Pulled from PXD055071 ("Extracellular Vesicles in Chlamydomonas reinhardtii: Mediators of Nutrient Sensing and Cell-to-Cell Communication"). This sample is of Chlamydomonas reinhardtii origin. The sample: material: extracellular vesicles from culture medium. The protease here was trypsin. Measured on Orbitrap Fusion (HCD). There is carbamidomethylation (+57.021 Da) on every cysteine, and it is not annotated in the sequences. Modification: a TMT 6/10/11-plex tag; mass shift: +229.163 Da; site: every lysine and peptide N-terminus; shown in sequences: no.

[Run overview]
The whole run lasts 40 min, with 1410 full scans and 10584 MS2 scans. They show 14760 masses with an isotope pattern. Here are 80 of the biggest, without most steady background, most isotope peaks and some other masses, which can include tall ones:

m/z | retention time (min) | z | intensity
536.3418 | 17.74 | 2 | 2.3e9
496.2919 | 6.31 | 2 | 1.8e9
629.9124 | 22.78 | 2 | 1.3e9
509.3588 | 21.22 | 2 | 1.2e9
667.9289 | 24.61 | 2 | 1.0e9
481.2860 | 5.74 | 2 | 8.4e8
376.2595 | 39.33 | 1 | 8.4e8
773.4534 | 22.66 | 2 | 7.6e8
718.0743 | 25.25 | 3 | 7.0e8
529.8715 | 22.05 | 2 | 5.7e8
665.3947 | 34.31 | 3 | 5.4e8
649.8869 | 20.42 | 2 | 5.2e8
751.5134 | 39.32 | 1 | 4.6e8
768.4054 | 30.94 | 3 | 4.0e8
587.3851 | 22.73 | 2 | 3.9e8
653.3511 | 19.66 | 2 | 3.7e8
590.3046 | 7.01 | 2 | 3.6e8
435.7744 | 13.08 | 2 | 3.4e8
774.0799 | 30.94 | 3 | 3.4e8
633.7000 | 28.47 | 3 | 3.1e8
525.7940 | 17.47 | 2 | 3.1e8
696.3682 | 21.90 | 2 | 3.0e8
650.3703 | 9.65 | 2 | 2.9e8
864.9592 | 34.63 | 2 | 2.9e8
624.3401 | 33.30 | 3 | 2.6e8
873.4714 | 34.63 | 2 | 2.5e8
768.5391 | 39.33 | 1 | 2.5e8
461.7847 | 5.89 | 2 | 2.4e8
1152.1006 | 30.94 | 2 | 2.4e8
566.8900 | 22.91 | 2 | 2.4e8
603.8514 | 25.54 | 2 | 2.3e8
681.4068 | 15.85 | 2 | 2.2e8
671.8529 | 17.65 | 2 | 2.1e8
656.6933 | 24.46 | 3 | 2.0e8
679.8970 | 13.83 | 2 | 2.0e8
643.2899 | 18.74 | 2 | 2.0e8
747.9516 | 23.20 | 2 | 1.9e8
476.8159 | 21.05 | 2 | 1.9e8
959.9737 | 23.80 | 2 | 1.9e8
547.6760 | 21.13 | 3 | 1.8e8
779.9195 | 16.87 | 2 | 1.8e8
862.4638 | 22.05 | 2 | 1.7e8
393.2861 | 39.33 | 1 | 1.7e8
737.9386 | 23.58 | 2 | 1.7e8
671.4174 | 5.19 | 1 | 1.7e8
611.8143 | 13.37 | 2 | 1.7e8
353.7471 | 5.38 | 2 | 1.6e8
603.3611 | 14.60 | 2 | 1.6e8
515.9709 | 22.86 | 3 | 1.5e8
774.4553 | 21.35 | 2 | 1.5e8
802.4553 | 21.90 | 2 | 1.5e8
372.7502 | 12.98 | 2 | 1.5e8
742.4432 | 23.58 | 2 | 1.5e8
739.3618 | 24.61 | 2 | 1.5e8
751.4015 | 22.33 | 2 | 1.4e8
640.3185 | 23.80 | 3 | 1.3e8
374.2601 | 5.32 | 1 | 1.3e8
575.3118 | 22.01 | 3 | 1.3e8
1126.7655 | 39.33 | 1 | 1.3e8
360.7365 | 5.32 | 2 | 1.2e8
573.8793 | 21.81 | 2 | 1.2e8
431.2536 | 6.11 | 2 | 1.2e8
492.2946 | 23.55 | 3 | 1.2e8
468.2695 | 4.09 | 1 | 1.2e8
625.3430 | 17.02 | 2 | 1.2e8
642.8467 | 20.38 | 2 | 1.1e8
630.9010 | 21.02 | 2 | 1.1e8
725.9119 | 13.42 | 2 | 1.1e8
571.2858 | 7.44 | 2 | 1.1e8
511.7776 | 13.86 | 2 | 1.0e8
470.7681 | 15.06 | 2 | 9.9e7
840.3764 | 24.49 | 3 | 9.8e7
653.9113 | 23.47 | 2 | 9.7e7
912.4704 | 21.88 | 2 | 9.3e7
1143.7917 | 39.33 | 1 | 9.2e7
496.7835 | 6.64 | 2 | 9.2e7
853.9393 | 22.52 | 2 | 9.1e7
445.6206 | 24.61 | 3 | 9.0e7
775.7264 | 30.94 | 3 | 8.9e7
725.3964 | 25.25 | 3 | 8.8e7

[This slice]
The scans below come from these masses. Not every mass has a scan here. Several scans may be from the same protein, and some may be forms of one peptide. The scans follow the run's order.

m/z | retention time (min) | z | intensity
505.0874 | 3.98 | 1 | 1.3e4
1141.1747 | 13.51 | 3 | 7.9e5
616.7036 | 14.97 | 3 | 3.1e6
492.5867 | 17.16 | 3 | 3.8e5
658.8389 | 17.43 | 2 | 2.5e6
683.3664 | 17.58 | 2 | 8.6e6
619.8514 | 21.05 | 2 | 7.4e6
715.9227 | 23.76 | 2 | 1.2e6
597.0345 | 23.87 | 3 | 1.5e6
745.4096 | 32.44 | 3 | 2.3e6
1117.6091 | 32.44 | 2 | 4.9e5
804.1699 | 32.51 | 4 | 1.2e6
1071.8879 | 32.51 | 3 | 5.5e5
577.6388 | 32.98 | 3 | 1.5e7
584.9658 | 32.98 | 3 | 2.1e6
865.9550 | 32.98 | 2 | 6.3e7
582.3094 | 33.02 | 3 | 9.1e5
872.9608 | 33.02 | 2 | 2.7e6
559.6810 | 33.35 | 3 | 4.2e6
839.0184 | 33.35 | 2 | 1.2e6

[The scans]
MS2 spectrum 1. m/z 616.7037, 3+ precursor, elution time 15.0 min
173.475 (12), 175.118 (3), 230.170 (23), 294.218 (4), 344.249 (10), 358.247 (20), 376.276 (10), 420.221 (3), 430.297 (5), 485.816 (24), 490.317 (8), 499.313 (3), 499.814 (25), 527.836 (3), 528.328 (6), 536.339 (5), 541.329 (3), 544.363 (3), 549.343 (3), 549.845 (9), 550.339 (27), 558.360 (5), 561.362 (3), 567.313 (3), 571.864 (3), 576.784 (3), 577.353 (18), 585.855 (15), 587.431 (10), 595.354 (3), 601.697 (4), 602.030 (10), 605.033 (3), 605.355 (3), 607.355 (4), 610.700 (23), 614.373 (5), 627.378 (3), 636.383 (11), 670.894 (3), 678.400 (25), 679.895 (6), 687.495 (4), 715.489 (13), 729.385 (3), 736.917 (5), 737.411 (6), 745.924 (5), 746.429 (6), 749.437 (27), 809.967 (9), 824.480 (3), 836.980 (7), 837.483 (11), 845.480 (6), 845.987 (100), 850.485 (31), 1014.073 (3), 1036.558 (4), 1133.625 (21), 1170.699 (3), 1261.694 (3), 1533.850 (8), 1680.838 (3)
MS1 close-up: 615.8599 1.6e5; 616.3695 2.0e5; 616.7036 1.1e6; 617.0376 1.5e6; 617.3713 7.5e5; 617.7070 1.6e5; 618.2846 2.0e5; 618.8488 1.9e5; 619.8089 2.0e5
Putative peptide: KQPWTATSNK
Confidence in the match: 0.99
From: FAS1 domain-containing protein (CHLRE_09g394200v5, A0A2K3DDA0)
Fragment annotation: 230.17 [cleaved tag]; 294.22 [b1^2]; 358.25 [b2^2]; 376.28 [y1]; 490.32 [y2]; 499.81 [b4^2]; 541.33 [b5-H2O^2]; 550.34 [b5^2]; 567.31 [y8^2]; 577.35 [y3]; 585.86 [b6^2]; 587.43 [b1]; 610.70 [precursor-H2O^3]; 627.38 [b7-H2O^2]; 636.38 [b7^2]; 670.89 [b8-H2O^2]; 678.40 [y4]; 679.90 [b8^2]; 687.50 [a2]; 715.49 [b2]; 736.92 [b9^2]; 749.44 [y5]; 850.49 [y6]; 1036.56 [y7]; 1133.63 [y8]; 1170.70 [b6]; 1261.69 [y9]

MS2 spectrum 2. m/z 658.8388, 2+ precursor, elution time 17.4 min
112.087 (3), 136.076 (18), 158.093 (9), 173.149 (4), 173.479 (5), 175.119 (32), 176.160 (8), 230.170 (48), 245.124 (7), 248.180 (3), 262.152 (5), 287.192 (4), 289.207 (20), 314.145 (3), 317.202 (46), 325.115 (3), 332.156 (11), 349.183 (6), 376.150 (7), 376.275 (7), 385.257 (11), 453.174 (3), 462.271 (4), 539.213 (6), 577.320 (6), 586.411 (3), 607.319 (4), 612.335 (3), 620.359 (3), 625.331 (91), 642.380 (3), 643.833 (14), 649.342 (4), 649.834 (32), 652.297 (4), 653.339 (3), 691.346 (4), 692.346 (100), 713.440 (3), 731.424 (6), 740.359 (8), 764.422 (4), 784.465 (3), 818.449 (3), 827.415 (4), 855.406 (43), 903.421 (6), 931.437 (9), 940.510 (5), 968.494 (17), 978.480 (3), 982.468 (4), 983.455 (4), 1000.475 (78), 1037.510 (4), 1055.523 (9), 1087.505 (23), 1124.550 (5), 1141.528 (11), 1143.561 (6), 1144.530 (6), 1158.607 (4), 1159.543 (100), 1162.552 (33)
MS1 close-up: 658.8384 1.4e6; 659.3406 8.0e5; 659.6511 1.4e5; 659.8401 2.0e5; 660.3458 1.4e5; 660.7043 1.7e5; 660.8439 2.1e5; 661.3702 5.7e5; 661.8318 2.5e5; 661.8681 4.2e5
Putative peptide: SPYDYISSR
Confidence in the match: 0.99
From: FAS1 domain-containing protein (CHLRE_09g394200v5, A0A2K3DDA0)
Fragment annotation: 112.09 [Imm-R-NH3]; 136.08 [Imm-Y]; 158.09 [y1-NH3]; 175.12 [y1]; 230.17 [cleaved tag]; 245.12 [y2-NH3]; 262.15 [y2]; 289.21 [a1]; 317.20 [b1]; 332.16 [y3-NH3]; 349.18 [y3]; 376.15 [PYD internal]; 462.27 [y4]; 539.21 [PYDY internal]; 577.32 [b3]; 607.32 [y5-H2O]; 625.33 [y5]; 649.83 [precursor-H2O^2]; 652.30 [PYDYI internal]; 692.35 [b4]; 740.36 [y6]; 827.42 [a5]; 855.41 [b5]; 903.42 [y7]; 968.49 [b6]; 982.47 [y8-H2O]; 983.46 [y8-NH3]; 1000.48 [y8]; 1037.51 [b7-H2O]; 1055.52 [b7]; 1124.55 [b8-H2O]

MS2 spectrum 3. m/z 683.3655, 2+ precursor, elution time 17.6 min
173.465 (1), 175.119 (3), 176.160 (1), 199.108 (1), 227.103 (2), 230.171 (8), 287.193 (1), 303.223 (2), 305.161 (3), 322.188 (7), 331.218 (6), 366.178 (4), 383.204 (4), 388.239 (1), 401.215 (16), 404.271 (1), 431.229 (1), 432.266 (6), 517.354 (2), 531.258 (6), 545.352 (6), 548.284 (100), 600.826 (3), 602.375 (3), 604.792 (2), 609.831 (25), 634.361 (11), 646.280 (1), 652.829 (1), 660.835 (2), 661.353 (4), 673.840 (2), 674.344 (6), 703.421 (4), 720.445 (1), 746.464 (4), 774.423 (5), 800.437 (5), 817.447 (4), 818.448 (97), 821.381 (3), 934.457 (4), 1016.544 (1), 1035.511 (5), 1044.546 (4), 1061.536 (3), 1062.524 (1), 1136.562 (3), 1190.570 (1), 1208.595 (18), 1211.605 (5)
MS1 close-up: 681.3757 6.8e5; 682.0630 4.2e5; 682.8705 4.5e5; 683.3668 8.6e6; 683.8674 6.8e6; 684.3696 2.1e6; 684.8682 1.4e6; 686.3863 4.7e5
Putative peptide: TTLGTDPERF
Confidence in the match: 0.99
From: FAS1 domain-containing protein (CHLRE_09g394200v5, A0A2K3DDA0)
Fragment annotation: 199.11 [PE-CO internal]; 227.10 [PE internal]; 230.17 [cleaved tag]; 303.22 [a1]; 305.16 [y2-NH3]; 322.19 [y2]; 331.22 [b1]; 383.20 [PER internal]; 404.27 [a2]; 432.27 [b2]; 517.35 [a3]; 531.26 [y4-NH3]; 545.35 [b3]; 548.28 [y4]; 600.83 [b9^2]; 602.38 [b4]; 646.28 [y5-NH3]; 703.42 [b5]; 800.44 [b6-H2O]; 818.45 [b6]; 821.38 [y7]; 934.46 [y8]; 1016.54 [a8]; 1035.51 [y9]; 1044.55 [b8]

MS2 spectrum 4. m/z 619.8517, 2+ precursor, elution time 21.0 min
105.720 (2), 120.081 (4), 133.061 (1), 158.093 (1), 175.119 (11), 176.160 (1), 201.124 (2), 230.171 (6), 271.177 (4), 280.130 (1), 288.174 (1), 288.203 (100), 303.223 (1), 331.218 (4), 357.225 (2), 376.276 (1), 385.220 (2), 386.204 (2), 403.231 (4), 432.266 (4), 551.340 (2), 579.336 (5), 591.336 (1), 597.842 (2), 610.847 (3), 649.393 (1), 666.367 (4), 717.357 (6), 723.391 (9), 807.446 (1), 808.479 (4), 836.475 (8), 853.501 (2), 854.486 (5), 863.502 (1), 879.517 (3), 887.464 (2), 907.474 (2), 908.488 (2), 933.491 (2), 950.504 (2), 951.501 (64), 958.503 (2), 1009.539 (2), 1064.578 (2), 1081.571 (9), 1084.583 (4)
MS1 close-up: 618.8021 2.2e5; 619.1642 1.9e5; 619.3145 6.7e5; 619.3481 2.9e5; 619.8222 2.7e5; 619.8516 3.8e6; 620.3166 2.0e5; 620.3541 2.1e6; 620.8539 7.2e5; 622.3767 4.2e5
Putative peptide: TTFSGLN[+0.9840]IR
Confidence in the match: 0.99
From: FAS1 domain-containing protein (CHLRE_09g394200v5, A0A2K3DDA0)
Fragment annotation: 120.08 [Imm-F]; 158.09 [y1-NH3]; 175.12 [y1]; 230.17 [cleaved tag]; 271.18 [y2-NH3]; 288.20 [y2]; 303.22 [a1]; 331.22 [b1]; 385.22 [y3-H2O]; 386.20 [y3-NH3]; 403.23 [y3]; 432.27 [b2]; 551.34 [a3]; 579.34 [b3]; 610.85 [precursor-H2O^2]; 666.37 [b4]; 723.39 [b5]; 808.48 [a6]; 836.48 [b6]; 908.49 [y8]; 933.49 [b7-H2O]; 951.50 [b7]; 1064.58 [b8]

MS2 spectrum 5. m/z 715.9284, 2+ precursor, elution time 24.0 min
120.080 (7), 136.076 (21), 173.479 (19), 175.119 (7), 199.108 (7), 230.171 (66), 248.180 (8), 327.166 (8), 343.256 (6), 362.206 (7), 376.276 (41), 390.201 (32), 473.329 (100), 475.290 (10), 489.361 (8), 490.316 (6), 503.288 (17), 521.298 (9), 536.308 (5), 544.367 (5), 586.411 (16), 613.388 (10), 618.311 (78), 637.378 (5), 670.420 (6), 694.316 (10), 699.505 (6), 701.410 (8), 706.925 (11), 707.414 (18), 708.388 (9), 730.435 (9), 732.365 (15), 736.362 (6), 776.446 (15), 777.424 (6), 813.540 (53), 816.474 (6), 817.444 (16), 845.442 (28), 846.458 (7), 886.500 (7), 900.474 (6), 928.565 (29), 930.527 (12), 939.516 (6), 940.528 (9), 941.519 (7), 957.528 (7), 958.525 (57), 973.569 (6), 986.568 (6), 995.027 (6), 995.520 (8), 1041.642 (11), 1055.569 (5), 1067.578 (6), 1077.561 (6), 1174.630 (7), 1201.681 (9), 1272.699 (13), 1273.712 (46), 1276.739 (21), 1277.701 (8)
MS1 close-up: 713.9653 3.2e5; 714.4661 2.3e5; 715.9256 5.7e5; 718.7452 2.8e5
Putative peptide: CIDNLLPK
Confidence in the match: 0.99
From: FAS1 domain-containing protein (CHLRE_09g394200v5, A0A2K3DDA0)
Fragment annotation: 230.17 [cleaved tag]; 362.21 [a1]; 376.28 [y1]; 390.20 [b1]; 473.33 [y2]; 475.29 [a2]; 503.29 [b2]; 586.41 [y3]; 618.31 [b3]; 699.51 [y4]; 706.93 [precursor-H2O^2]; 707.41 [precursor-NH3^2]; 732.37 [b4]; 813.54 [y5]; 817.44 [a5]; 845.44 [b5]; 928.57 [y6]; 930.53 [a6]; 940.53 [b6-H2O]; 958.53 [b6]; 1041.64 [y7]; 1055.57 [b7]

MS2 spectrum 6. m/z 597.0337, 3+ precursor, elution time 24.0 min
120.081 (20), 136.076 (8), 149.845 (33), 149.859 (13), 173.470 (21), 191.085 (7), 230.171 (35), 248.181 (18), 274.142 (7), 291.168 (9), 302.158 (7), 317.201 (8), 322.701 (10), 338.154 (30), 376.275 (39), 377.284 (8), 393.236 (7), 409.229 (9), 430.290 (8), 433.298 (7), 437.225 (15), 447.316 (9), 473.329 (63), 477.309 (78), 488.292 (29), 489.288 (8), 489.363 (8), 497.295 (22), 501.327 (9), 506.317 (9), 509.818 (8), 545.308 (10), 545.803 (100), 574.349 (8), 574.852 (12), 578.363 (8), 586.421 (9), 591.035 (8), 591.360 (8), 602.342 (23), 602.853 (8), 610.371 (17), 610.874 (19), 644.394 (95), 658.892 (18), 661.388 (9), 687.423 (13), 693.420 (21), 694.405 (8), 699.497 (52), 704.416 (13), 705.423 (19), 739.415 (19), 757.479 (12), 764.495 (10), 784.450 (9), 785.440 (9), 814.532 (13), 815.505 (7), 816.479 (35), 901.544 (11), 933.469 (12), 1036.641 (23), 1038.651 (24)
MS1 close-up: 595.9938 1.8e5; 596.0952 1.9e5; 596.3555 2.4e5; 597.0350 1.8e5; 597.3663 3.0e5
Relative to scan 5, this peptide measures about 358.24 Da heavier. Recurring here: scan 5's y1, y2, y3 and y4.
Putative peptide: KCIDN[+0.9840]LLPK
Confidence in the match: 0.98
From: FAS1 domain-containing protein (CHLRE_09g394200v5, A0A2K3DDA0)
Fragment annotation: 230.17 [cleaved tag]; 376.28 [y1]; 473.33 [y2]; 488.29 [b4^2]; 545.80 [b5^2]; 586.42 [y3]; 591.04 [precursor-H2O^3]; 591.36 [precursor-NH3^3]; 602.34 [b6^2]; 658.89 [b7^2]; 699.50 [y4]; 814.53 [y5]

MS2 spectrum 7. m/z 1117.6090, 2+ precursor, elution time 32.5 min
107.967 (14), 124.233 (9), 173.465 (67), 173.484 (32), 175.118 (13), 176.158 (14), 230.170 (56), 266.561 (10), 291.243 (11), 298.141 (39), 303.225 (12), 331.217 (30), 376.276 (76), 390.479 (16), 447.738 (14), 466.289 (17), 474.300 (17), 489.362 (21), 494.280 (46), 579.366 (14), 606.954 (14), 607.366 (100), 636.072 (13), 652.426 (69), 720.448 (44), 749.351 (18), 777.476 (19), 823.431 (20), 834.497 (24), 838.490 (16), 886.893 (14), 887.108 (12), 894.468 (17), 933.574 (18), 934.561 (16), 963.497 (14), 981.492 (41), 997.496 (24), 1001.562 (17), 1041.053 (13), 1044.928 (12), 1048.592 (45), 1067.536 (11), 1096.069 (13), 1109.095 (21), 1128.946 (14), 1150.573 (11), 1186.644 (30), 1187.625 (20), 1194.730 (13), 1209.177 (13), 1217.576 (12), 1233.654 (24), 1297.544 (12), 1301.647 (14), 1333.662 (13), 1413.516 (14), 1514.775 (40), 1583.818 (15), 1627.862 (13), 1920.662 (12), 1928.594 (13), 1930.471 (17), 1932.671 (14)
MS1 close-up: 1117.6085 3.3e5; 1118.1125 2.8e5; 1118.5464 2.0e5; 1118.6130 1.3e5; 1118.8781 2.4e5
Putative peptide: TYLIGGVDANYADYIK
Confidence in the match: 0.99
From: FAS1 domain-containing protein (CHLRE_09g394200v5, A0A2K3DDA0)
Fragment annotation: 230.17 [cleaved tag]; 303.23 [a1]; 331.22 [b1]; 376.28 [y1]; 466.29 [a2]; 489.36 [y2]; 494.28 [b2]; 579.37 [a3]; 607.37 [b3]; 652.43 [y3]; 720.45 [b4]; 777.48 [b5]; 834.50 [b6]; 838.49 [y5]; 933.57 [b7]; 1001.56 [y6]; 1048.59 [b8]; 1109.10 [precursor-NH3^2]; 1186.64 [y8]; 1233.65 [b10]; 1301.65 [y9]; 1514.78 [y12]; 1627.86 [y13]

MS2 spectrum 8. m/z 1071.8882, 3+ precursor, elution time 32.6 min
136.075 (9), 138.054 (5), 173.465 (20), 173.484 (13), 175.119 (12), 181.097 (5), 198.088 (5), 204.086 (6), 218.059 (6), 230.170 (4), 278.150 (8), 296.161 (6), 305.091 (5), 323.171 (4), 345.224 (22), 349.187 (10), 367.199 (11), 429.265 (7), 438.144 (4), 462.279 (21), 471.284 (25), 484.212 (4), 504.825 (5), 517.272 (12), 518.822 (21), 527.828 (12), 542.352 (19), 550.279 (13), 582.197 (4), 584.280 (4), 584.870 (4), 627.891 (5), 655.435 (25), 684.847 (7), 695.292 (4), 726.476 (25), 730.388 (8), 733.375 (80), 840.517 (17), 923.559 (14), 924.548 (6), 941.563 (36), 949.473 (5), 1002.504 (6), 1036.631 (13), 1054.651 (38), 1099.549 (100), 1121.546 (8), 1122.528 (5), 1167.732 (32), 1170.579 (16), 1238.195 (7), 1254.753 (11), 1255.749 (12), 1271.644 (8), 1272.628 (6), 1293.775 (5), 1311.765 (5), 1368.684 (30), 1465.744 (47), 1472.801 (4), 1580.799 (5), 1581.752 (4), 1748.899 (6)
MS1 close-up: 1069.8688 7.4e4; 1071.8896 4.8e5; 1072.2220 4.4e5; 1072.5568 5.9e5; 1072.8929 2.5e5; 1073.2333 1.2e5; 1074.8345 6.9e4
Putative peptide: AQILANTILSGCYNPPTAPGSQNVGN[+0.9840]AVR
Confidence in the match: 0.95
From: FAS1 domain-containing protein (CHLRE_09g394200v5, A0A2K3DDA0)
Fragment annotation: 136.08 [Imm-Y]; 175.12 [y1]; 218.06 [GC internal]; 230.17 [cleaved tag]; 278.15 [PPT-H2O internal]; 296.16 [PPT internal]; 305.09 [SGC internal]; 345.22 [y3]; 367.20 [PPTA internal]; 429.27 [b2]; 438.14 [CYN internal]; 484.21 [PGSQN internal]; 517.27 [y5]; 542.35 [b3]; 550.28 [y11^2]; 655.44 [b4]; 684.85 [y14^2]; 726.48 [b5]; 730.39 [y7]; 733.38 [y15^2]; 840.52 [b6]; 923.56 [b7-H2O]; 924.55 [b7-NH3]; 941.56 [b7]; 1002.50 [y10]; 1036.63 [b8-H2O]; 1054.65 [b8]; 1099.55 [y11]; 1167.73 [b9]; 1170.58 [y12]; 1254.75 [b10]; 1255.75 [b10+i]; 1271.64 [y13]; 1293.78 [b11-H2O]; 1311.77 [b11]; 1368.68 [y14]; 1465.74 [y15]; 1748.90 [b14]

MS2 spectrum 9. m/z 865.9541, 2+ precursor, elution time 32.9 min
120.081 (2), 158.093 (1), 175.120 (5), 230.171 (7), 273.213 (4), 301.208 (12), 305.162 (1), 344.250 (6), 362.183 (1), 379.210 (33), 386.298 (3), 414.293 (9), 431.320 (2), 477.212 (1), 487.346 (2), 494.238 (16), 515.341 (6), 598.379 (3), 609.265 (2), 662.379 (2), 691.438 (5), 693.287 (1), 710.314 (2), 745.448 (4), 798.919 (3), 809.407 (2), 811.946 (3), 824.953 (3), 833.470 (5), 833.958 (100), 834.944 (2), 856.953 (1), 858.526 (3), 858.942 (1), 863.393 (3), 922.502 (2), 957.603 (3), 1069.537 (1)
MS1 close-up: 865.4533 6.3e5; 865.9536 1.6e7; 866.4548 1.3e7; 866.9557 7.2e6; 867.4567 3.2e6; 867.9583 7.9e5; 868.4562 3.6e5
Putative peptide: ALTM[+15.9949]FLVTDDGFR
Confidence in the match: 0.99
From: FAS1 domain-containing protein (CHLRE_09g394200v5, A0A2K3DDA0)
Fragment annotation: 120.08 [Imm-F]; 158.09 [y1-NH3]; 175.12 [y1]; 230.17 [cleaved tag]; 273.21 [a1]; 301.21 [b1]; 305.16 [y2-NH3]; 362.18 [y3-NH3]; 379.21 [y3]; 386.30 [a2]; 414.29 [b2]; 477.21 [y4-NH3]; 487.35 [a3]; 494.24 [y4]; 515.34 [b3]; 598.38 [b4-CH4SO]; 609.27 [y5]; 662.38 [b4]; 693.29 [y6-NH3]; 710.31 [y6]; 745.45 [b5-CH4SO]; 833.96 [precursor-CH4SO^2]; 856.95 [precursor-H2O^2]; 858.53 [b6-CH4SO]; 957.60 [b7-CH4SO]; 1069.54 [y9]

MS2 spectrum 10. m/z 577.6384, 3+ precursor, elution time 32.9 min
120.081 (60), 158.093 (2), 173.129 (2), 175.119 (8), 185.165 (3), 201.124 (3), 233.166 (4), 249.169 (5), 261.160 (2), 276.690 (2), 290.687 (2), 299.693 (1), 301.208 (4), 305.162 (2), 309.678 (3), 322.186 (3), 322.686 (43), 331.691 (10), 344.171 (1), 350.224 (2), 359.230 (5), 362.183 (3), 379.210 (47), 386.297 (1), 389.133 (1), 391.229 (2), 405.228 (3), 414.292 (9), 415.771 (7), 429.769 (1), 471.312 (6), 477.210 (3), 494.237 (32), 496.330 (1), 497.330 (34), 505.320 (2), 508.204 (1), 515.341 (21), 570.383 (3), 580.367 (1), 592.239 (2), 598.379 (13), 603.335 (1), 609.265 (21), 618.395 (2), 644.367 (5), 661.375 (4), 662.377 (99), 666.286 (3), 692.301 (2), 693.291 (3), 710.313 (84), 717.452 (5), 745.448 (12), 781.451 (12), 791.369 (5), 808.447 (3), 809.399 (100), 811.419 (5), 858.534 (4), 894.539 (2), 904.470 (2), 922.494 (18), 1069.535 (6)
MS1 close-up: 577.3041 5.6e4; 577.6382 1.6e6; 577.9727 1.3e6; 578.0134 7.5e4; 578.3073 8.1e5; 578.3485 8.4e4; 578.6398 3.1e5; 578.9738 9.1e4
The same neutral mass as scan 9, at another charge and at about the same time. The peaks in common include that scan's b3, b4, y1, y3, y4, y5, y6 and y9.
Putative peptide: ALTM[+15.9949]FLVTDDGFR
Confidence in the match: 0.99
From: FAS1 domain-containing protein (CHLRE_09g394200v5, A0A2K3DDA0)
Fragment annotation: 120.08 [Imm-F]; 158.09 [y1-NH3]; 173.13 [VT-CO internal]; 175.12 [y1]; 201.12 [VT internal]; 233.17 [FL-CO internal]; 261.16 [FL internal]; 301.21 [b1]; 305.16 [y2-NH3]; 322.19 [y2]; 362.18 [y3-NH3]; 379.21 [y3]; 386.30 [a2]; 389.13 [TDDG internal]; 414.29 [b2]; 477.21 [y4-NH3]; 494.24 [y4]; 497.33 [b3-H2O]; 515.34 [b3]; 592.24 [y5-NH3]; 598.38 [b4-CH4SO]; 609.27 [y5]; 644.37 [b4-H2O]; 662.38 [b4]; 692.30 [y6-H2O]; 693.29 [y6-NH3]; 710.31 [y6]; 745.45 [b5-CH4SO]; 791.37 [y7-H2O]; 858.53 [b6-CH4SO]; 1069.54 [y9]

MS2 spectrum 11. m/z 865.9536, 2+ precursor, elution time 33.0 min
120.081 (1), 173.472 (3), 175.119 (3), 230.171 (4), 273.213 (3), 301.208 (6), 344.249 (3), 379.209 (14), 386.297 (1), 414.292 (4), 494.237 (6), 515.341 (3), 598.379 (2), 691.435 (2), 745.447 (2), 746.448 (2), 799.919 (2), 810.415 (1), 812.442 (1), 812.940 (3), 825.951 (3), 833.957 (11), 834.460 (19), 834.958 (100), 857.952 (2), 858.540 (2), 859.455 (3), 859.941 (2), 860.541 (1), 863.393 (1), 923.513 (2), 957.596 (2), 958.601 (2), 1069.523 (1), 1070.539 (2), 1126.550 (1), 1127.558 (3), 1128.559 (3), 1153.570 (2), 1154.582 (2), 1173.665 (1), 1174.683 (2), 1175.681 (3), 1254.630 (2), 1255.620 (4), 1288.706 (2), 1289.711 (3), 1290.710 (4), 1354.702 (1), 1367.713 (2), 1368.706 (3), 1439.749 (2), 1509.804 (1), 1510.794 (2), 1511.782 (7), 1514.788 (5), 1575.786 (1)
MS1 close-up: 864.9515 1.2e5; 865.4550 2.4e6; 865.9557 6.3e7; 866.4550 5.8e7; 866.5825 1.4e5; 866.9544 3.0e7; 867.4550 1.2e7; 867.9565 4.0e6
The same neutral mass as scan 10, at another charge and at about the same time. Shared peaks include scan 10's b1, b2, b3, y1, y3, y4 and y9.
Putative peptide: ALTM[+15.9949]FLVTDDGFR
Confidence in the match: 0.99
From: FAS1 domain-containing protein (CHLRE_09g394200v5, A0A2K3DDA0)
Fragment annotation: 120.08 [Imm-F]; 175.12 [y1]; 230.17 [cleaved tag]; 273.21 [a1]; 301.21 [b1]; 379.21 [y3]; 386.30 [a2]; 414.29 [b2]; 494.24 [y4]; 515.34 [b3]; 598.38 [b4-CH4SO]; 745.45 [b5-CH4SO]; 833.96 [precursor-CH4SO^2]; 834.46 [precursor-CH4SO^2+i]; 957.60 [b7-CH4SO]; 1069.52 [y9]; 1173.67 [b9-CH4SO]; 1288.71 [b10-CH4SO]

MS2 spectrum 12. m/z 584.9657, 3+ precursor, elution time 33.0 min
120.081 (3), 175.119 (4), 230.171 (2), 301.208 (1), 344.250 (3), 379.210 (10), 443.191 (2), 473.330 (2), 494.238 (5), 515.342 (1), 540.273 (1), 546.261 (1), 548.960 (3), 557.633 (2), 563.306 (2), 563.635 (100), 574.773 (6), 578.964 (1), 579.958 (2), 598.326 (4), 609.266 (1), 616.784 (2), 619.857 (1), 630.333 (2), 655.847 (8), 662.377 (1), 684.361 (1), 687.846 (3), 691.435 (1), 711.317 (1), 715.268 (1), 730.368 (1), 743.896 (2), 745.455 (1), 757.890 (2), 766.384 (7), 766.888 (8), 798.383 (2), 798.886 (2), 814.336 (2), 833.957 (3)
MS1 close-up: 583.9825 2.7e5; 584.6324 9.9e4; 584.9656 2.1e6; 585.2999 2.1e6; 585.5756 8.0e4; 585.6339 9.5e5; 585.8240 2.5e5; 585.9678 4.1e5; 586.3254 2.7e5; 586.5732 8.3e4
Putative peptide: ALTM[+15.9949]FLVTDDGFR + a sodium ion in place of a proton (+21.982 Da) (site open)
Confidence in the match: 0.40
Lower-ranked matches: something else (confidence 0.60)
From: FAS1 domain-containing protein (CHLRE_09g394200v5, A0A2K3DDA0), if the peptide is right
Fragment annotation: 120.08 [Imm-F]; 175.12 [y1]; 230.17 [cleaved tag]; 301.21 [b1]; 379.21 [y3]; 494.24 [y4]; 515.34 [b3]; 546.26 [y9^2]; 563.64 [precursor-CH4SO^3]; 578.96 [precursor-H2O^3]; 662.38 [b4]; 715.27 [y6-NH3]; 814.34 [y7-NH3]

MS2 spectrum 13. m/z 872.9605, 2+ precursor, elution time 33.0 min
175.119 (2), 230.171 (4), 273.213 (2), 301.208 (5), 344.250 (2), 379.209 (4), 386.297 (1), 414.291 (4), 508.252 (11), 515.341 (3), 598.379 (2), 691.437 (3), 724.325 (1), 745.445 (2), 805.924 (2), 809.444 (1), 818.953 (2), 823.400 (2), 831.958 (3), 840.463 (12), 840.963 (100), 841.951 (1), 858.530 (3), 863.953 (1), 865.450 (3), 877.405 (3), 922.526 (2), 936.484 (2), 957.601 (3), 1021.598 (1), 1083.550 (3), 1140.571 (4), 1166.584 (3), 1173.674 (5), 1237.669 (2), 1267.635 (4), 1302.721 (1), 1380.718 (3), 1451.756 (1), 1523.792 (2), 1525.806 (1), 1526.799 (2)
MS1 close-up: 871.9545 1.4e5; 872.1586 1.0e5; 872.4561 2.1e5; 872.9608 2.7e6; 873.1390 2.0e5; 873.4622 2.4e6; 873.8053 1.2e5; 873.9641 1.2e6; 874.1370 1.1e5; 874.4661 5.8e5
Putative peptide: ALTM[+15.9949]FLVTDEGFR
Confidence in the match: 0.99
From: a variant or close relative of FAS1 domain-containing protein (CHLRE_09g394200v5, A0A2K3DDA0)
Fragment annotation: 175.12 [y1]; 230.17 [cleaved tag]; 273.21 [a1]; 301.21 [b1]; 379.21 [y3]; 386.30 [a2]; 414.29 [b2]; 508.25 [y4]; 515.34 [b3]; 598.38 [b4-CH4SO]; 724.33 [y6]; 745.45 [b5-CH4SO]; 809.44 [b5]; 823.40 [y7]; 840.96 [precursor-CH4SO^2]; 858.53 [b6-CH4SO]; 863.95 [precursor-H2O^2]; 922.53 [b6]; 936.48 [y8]; 957.60 [b7-CH4SO]; 1021.60 [b7]; 1083.55 [y9]; 1166.58 [y10-CH4SO]; 1173.67 [b9-CH4SO]; 1237.67 [b9]; 1267.64 [y11-CH4SO]; 1302.72 [b10-CH4SO]; 1380.72 [y12-CH4SO]

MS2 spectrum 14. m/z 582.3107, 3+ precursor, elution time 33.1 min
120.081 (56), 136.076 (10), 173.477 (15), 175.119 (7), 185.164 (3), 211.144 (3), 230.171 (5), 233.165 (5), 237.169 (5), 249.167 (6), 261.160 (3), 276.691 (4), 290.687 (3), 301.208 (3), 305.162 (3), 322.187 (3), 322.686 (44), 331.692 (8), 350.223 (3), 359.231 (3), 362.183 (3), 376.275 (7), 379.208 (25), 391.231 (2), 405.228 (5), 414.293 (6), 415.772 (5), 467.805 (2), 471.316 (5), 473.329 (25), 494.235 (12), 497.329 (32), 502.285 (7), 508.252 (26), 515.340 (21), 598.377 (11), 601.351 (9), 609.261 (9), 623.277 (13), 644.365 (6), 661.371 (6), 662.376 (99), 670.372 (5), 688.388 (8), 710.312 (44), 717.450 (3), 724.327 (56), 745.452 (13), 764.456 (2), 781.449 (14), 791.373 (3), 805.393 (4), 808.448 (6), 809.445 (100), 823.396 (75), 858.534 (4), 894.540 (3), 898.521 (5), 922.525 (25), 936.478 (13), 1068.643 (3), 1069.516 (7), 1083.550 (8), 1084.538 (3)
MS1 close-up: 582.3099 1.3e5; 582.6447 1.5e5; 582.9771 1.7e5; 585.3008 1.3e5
Same neutral mass as scan 13, in a different charge state and at about the same time. The peaks in common include that scan's b6, y1, y3, y4, y6, y7, y8 and y9.
Putative peptide: ALTM[+15.9949]FLVTDEGFR
Confidence in the match: 0.99
From: a variant or close relative of FAS1 domain-containing protein (CHLRE_09g394200v5, A0A2K3DDA0)
Fragment annotation: 120.08 [Imm-F]; 175.12 [y1]; 230.17 [cleaved tag]; 233.17 [FL-CO internal]; 261.16 [FL internal]; 301.21 [b1]; 305.16 [y2-NH3]; 322.19 [y2]; 362.18 [y3-NH3]; 379.21 [y3]; 414.29 [b2]; 497.33 [b3-H2O]; 508.25 [y4]; 515.34 [b3]; 598.38 [b4-CH4SO]; 623.28 [y5]; 644.37 [b4-H2O]; 662.38 [b4]; 724.33 [y6]; 781.45 [a5]; 805.39 [y7-H2O]; 809.45 [b5]; 823.40 [y7]; 858.53 [b6-CH4SO]; 894.54 [a6]; 922.53 [b6]; 936.48 [y8]; 1083.55 [y9]

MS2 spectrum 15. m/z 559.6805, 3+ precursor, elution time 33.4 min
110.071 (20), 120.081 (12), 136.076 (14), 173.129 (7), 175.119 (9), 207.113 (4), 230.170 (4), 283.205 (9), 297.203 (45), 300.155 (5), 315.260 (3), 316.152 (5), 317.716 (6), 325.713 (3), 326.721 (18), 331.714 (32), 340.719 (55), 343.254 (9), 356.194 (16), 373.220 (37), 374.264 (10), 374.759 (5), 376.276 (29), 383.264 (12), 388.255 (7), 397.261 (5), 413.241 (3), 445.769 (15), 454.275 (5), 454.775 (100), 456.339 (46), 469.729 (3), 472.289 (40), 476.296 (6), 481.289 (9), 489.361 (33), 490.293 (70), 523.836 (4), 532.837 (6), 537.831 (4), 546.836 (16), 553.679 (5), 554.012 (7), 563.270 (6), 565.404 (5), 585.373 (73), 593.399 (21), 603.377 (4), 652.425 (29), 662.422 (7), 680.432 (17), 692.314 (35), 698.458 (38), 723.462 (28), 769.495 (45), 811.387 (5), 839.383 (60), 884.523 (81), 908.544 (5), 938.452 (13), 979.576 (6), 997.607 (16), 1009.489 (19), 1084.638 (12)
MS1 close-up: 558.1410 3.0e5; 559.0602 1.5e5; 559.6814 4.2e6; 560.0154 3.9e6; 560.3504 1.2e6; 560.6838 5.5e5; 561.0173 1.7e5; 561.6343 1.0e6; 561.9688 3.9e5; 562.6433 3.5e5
Putative peptide: ILHSIN[+0.9840]ALLVPTR
Confidence in the match: 0.99
From: FAS1 domain-containing protein (CHLRE_09g394200v5, A0A2K3DDA0)
Fragment annotation: 110.07 [Imm-H]; 175.12 [y1]; 230.17 [cleaved tag]; 297.20 [b3^2]; 300.16 [IN[+0.9840]A internal]; 315.26 [a1]; 316.15 [SIN[+0.9840] internal]; 331.71 [b4-H2O^2]; 340.72 [b4^2]; 343.25 [b1]; 356.19 [y3-NH3]; 373.22 [y3]; 388.26 [b5-H2O^2]; 397.26 [b5^2]; 413.24 [IN[+0.9840]AL internal]; 445.77 [b6-H2O^2]; 454.28 [y4-H2O]; 454.78 [b6^2]; 456.34 [b2]; 472.29 [y4]; 481.29 [b7-H2O^2]; 490.29 [b7^2]; 537.83 [b8-H2O^2]; 546.84 [b8^2]; 553.68 [precursor-H2O^3]; 554.01 [precursor-H2O^3+i]; 565.40 [a3]; 585.37 [y5]; 593.40 [b3]; 603.38 [b9^2]; 662.42 [b4-H2O]; 680.43 [b4]; 698.46 [y6]; 769.50 [y7]; 884.52 [y8]; 908.54 [b6]; 979.58 [b7]; 997.61 [y9]; 1084.64 [y10]

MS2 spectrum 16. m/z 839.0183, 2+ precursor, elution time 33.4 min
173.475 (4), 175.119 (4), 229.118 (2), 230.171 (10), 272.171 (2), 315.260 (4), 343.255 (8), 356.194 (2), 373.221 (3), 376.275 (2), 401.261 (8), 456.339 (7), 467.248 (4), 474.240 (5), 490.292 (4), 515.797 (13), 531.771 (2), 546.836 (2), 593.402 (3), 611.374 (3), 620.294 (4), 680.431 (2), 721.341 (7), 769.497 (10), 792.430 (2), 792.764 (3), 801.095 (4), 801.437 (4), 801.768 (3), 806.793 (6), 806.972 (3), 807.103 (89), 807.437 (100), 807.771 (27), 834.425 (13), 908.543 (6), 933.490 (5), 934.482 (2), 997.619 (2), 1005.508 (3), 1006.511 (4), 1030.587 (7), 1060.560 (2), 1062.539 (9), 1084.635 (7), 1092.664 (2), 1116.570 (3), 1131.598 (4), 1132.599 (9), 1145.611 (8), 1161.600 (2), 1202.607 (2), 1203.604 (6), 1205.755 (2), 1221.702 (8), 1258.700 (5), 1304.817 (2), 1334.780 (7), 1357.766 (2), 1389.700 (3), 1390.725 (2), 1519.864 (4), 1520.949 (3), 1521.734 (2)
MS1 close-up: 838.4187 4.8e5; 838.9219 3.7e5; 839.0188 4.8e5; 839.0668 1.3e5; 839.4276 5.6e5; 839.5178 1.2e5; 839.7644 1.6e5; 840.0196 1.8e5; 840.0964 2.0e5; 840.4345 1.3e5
The same neutral mass as scan 15, at another charge and at about the same time. Recurring here: that scan's b6, b7^2, b8^2, y1, y3, y7, y9 and y10.
Putative peptide: ILHSIN[+0.9840]ALLVPTR
Confidence in the match: 0.98
From: FAS1 domain-containing protein (CHLRE_09g394200v5, A0A2K3DDA0)
Fragment annotation: 175.12 [y1]; 230.17 [cleaved tag]; 315.26 [a1]; 343.26 [b1]; 356.19 [y3-NH3]; 373.22 [y3]; 456.34 [b2]; 490.29 [b7^2]; 546.84 [b8^2]; 593.40 [b3]; 680.43 [b4]; 769.50 [y7]; 908.54 [b6]; 997.62 [y9]; 1084.64 [y10]; 1092.66 [b8]; 1205.76 [b9]; 1221.70 [y11]; 1304.82 [b10]; 1334.78 [y12]

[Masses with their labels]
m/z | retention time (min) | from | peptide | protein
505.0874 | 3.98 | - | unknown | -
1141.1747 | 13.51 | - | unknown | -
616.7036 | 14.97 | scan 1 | KQPWTATSNK | FAS1 domain-containing protein (A0A2K3DDA0)
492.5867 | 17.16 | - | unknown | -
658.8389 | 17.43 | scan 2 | SPYDYISSR | FAS1 domain-containing protein (A0A2K3DDA0)
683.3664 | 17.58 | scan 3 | TTLGTDPERF | FAS1 domain-containing protein (A0A2K3DDA0)
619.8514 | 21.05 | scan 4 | TTFSGLN[+0.9840]IR | FAS1 domain-containing protein (A0A2K3DDA0)
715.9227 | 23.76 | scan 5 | CIDNLLPK | FAS1 domain-containing protein (A0A2K3DDA0)
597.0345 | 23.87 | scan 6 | KCIDN[+0.9840]LLPK | FAS1 domain-containing protein (A0A2K3DDA0)
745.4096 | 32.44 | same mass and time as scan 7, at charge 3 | TYLIGGVDANYADYIK | FAS1 domain-containing protein (A0A2K3DDA0)
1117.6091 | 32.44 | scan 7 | TYLIGGVDANYADYIK | FAS1 domain-containing protein (A0A2K3DDA0)
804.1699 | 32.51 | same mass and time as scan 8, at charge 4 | AQILANTILSGCYNPPTAPGSQNVGN[+0.9840]AVR | FAS1 domain-containing protein (A0A2K3DDA0)
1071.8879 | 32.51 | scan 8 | AQILANTILSGCYNPPTAPGSQNVGN[+0.9840]AVR | FAS1 domain-containing protein (A0A2K3DDA0)
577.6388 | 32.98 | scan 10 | ALTM[+15.9949]FLVTDDGFR | FAS1 domain-containing protein (A0A2K3DDA0)
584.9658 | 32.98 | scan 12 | ALTM[+15.9949]FLVTDDGFR with a sodium ion in place of a proton (+21.982 Da); the site is not settled (only a guess) | FAS1 domain-containing protein (A0A2K3DDA0), if the peptide is right
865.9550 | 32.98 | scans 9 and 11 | ALTM[+15.9949]FLVTDDGFR | FAS1 domain-containing protein (A0A2K3DDA0)
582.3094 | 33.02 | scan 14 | ALTM[+15.9949]FLVTDEGFR | a variant or close relative of FAS1 domain-containing protein (A0A2K3DDA0)
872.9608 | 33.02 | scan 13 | ALTM[+15.9949]FLVTDEGFR | a variant or close relative of FAS1 domain-containing protein (A0A2K3DDA0)
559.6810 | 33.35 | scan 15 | ILHSIN[+0.9840]ALLVPTR | FAS1 domain-containing protein (A0A2K3DDA0)
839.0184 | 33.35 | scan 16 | ILHSIN[+0.9840]ALLVPTR | FAS1 domain-containing protein (A0A2K3DDA0)

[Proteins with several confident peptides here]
- Scans 1, 2, 3, 4, 5, 6, 7, 8, 9, 10, 11, 13, 14, 15 and 16: 11 peptides of FAS1 domain-containing protein (CHLRE_09g394200v5, A0A2K3DDA0) or of its close relatives. Scan 12 may belong here too.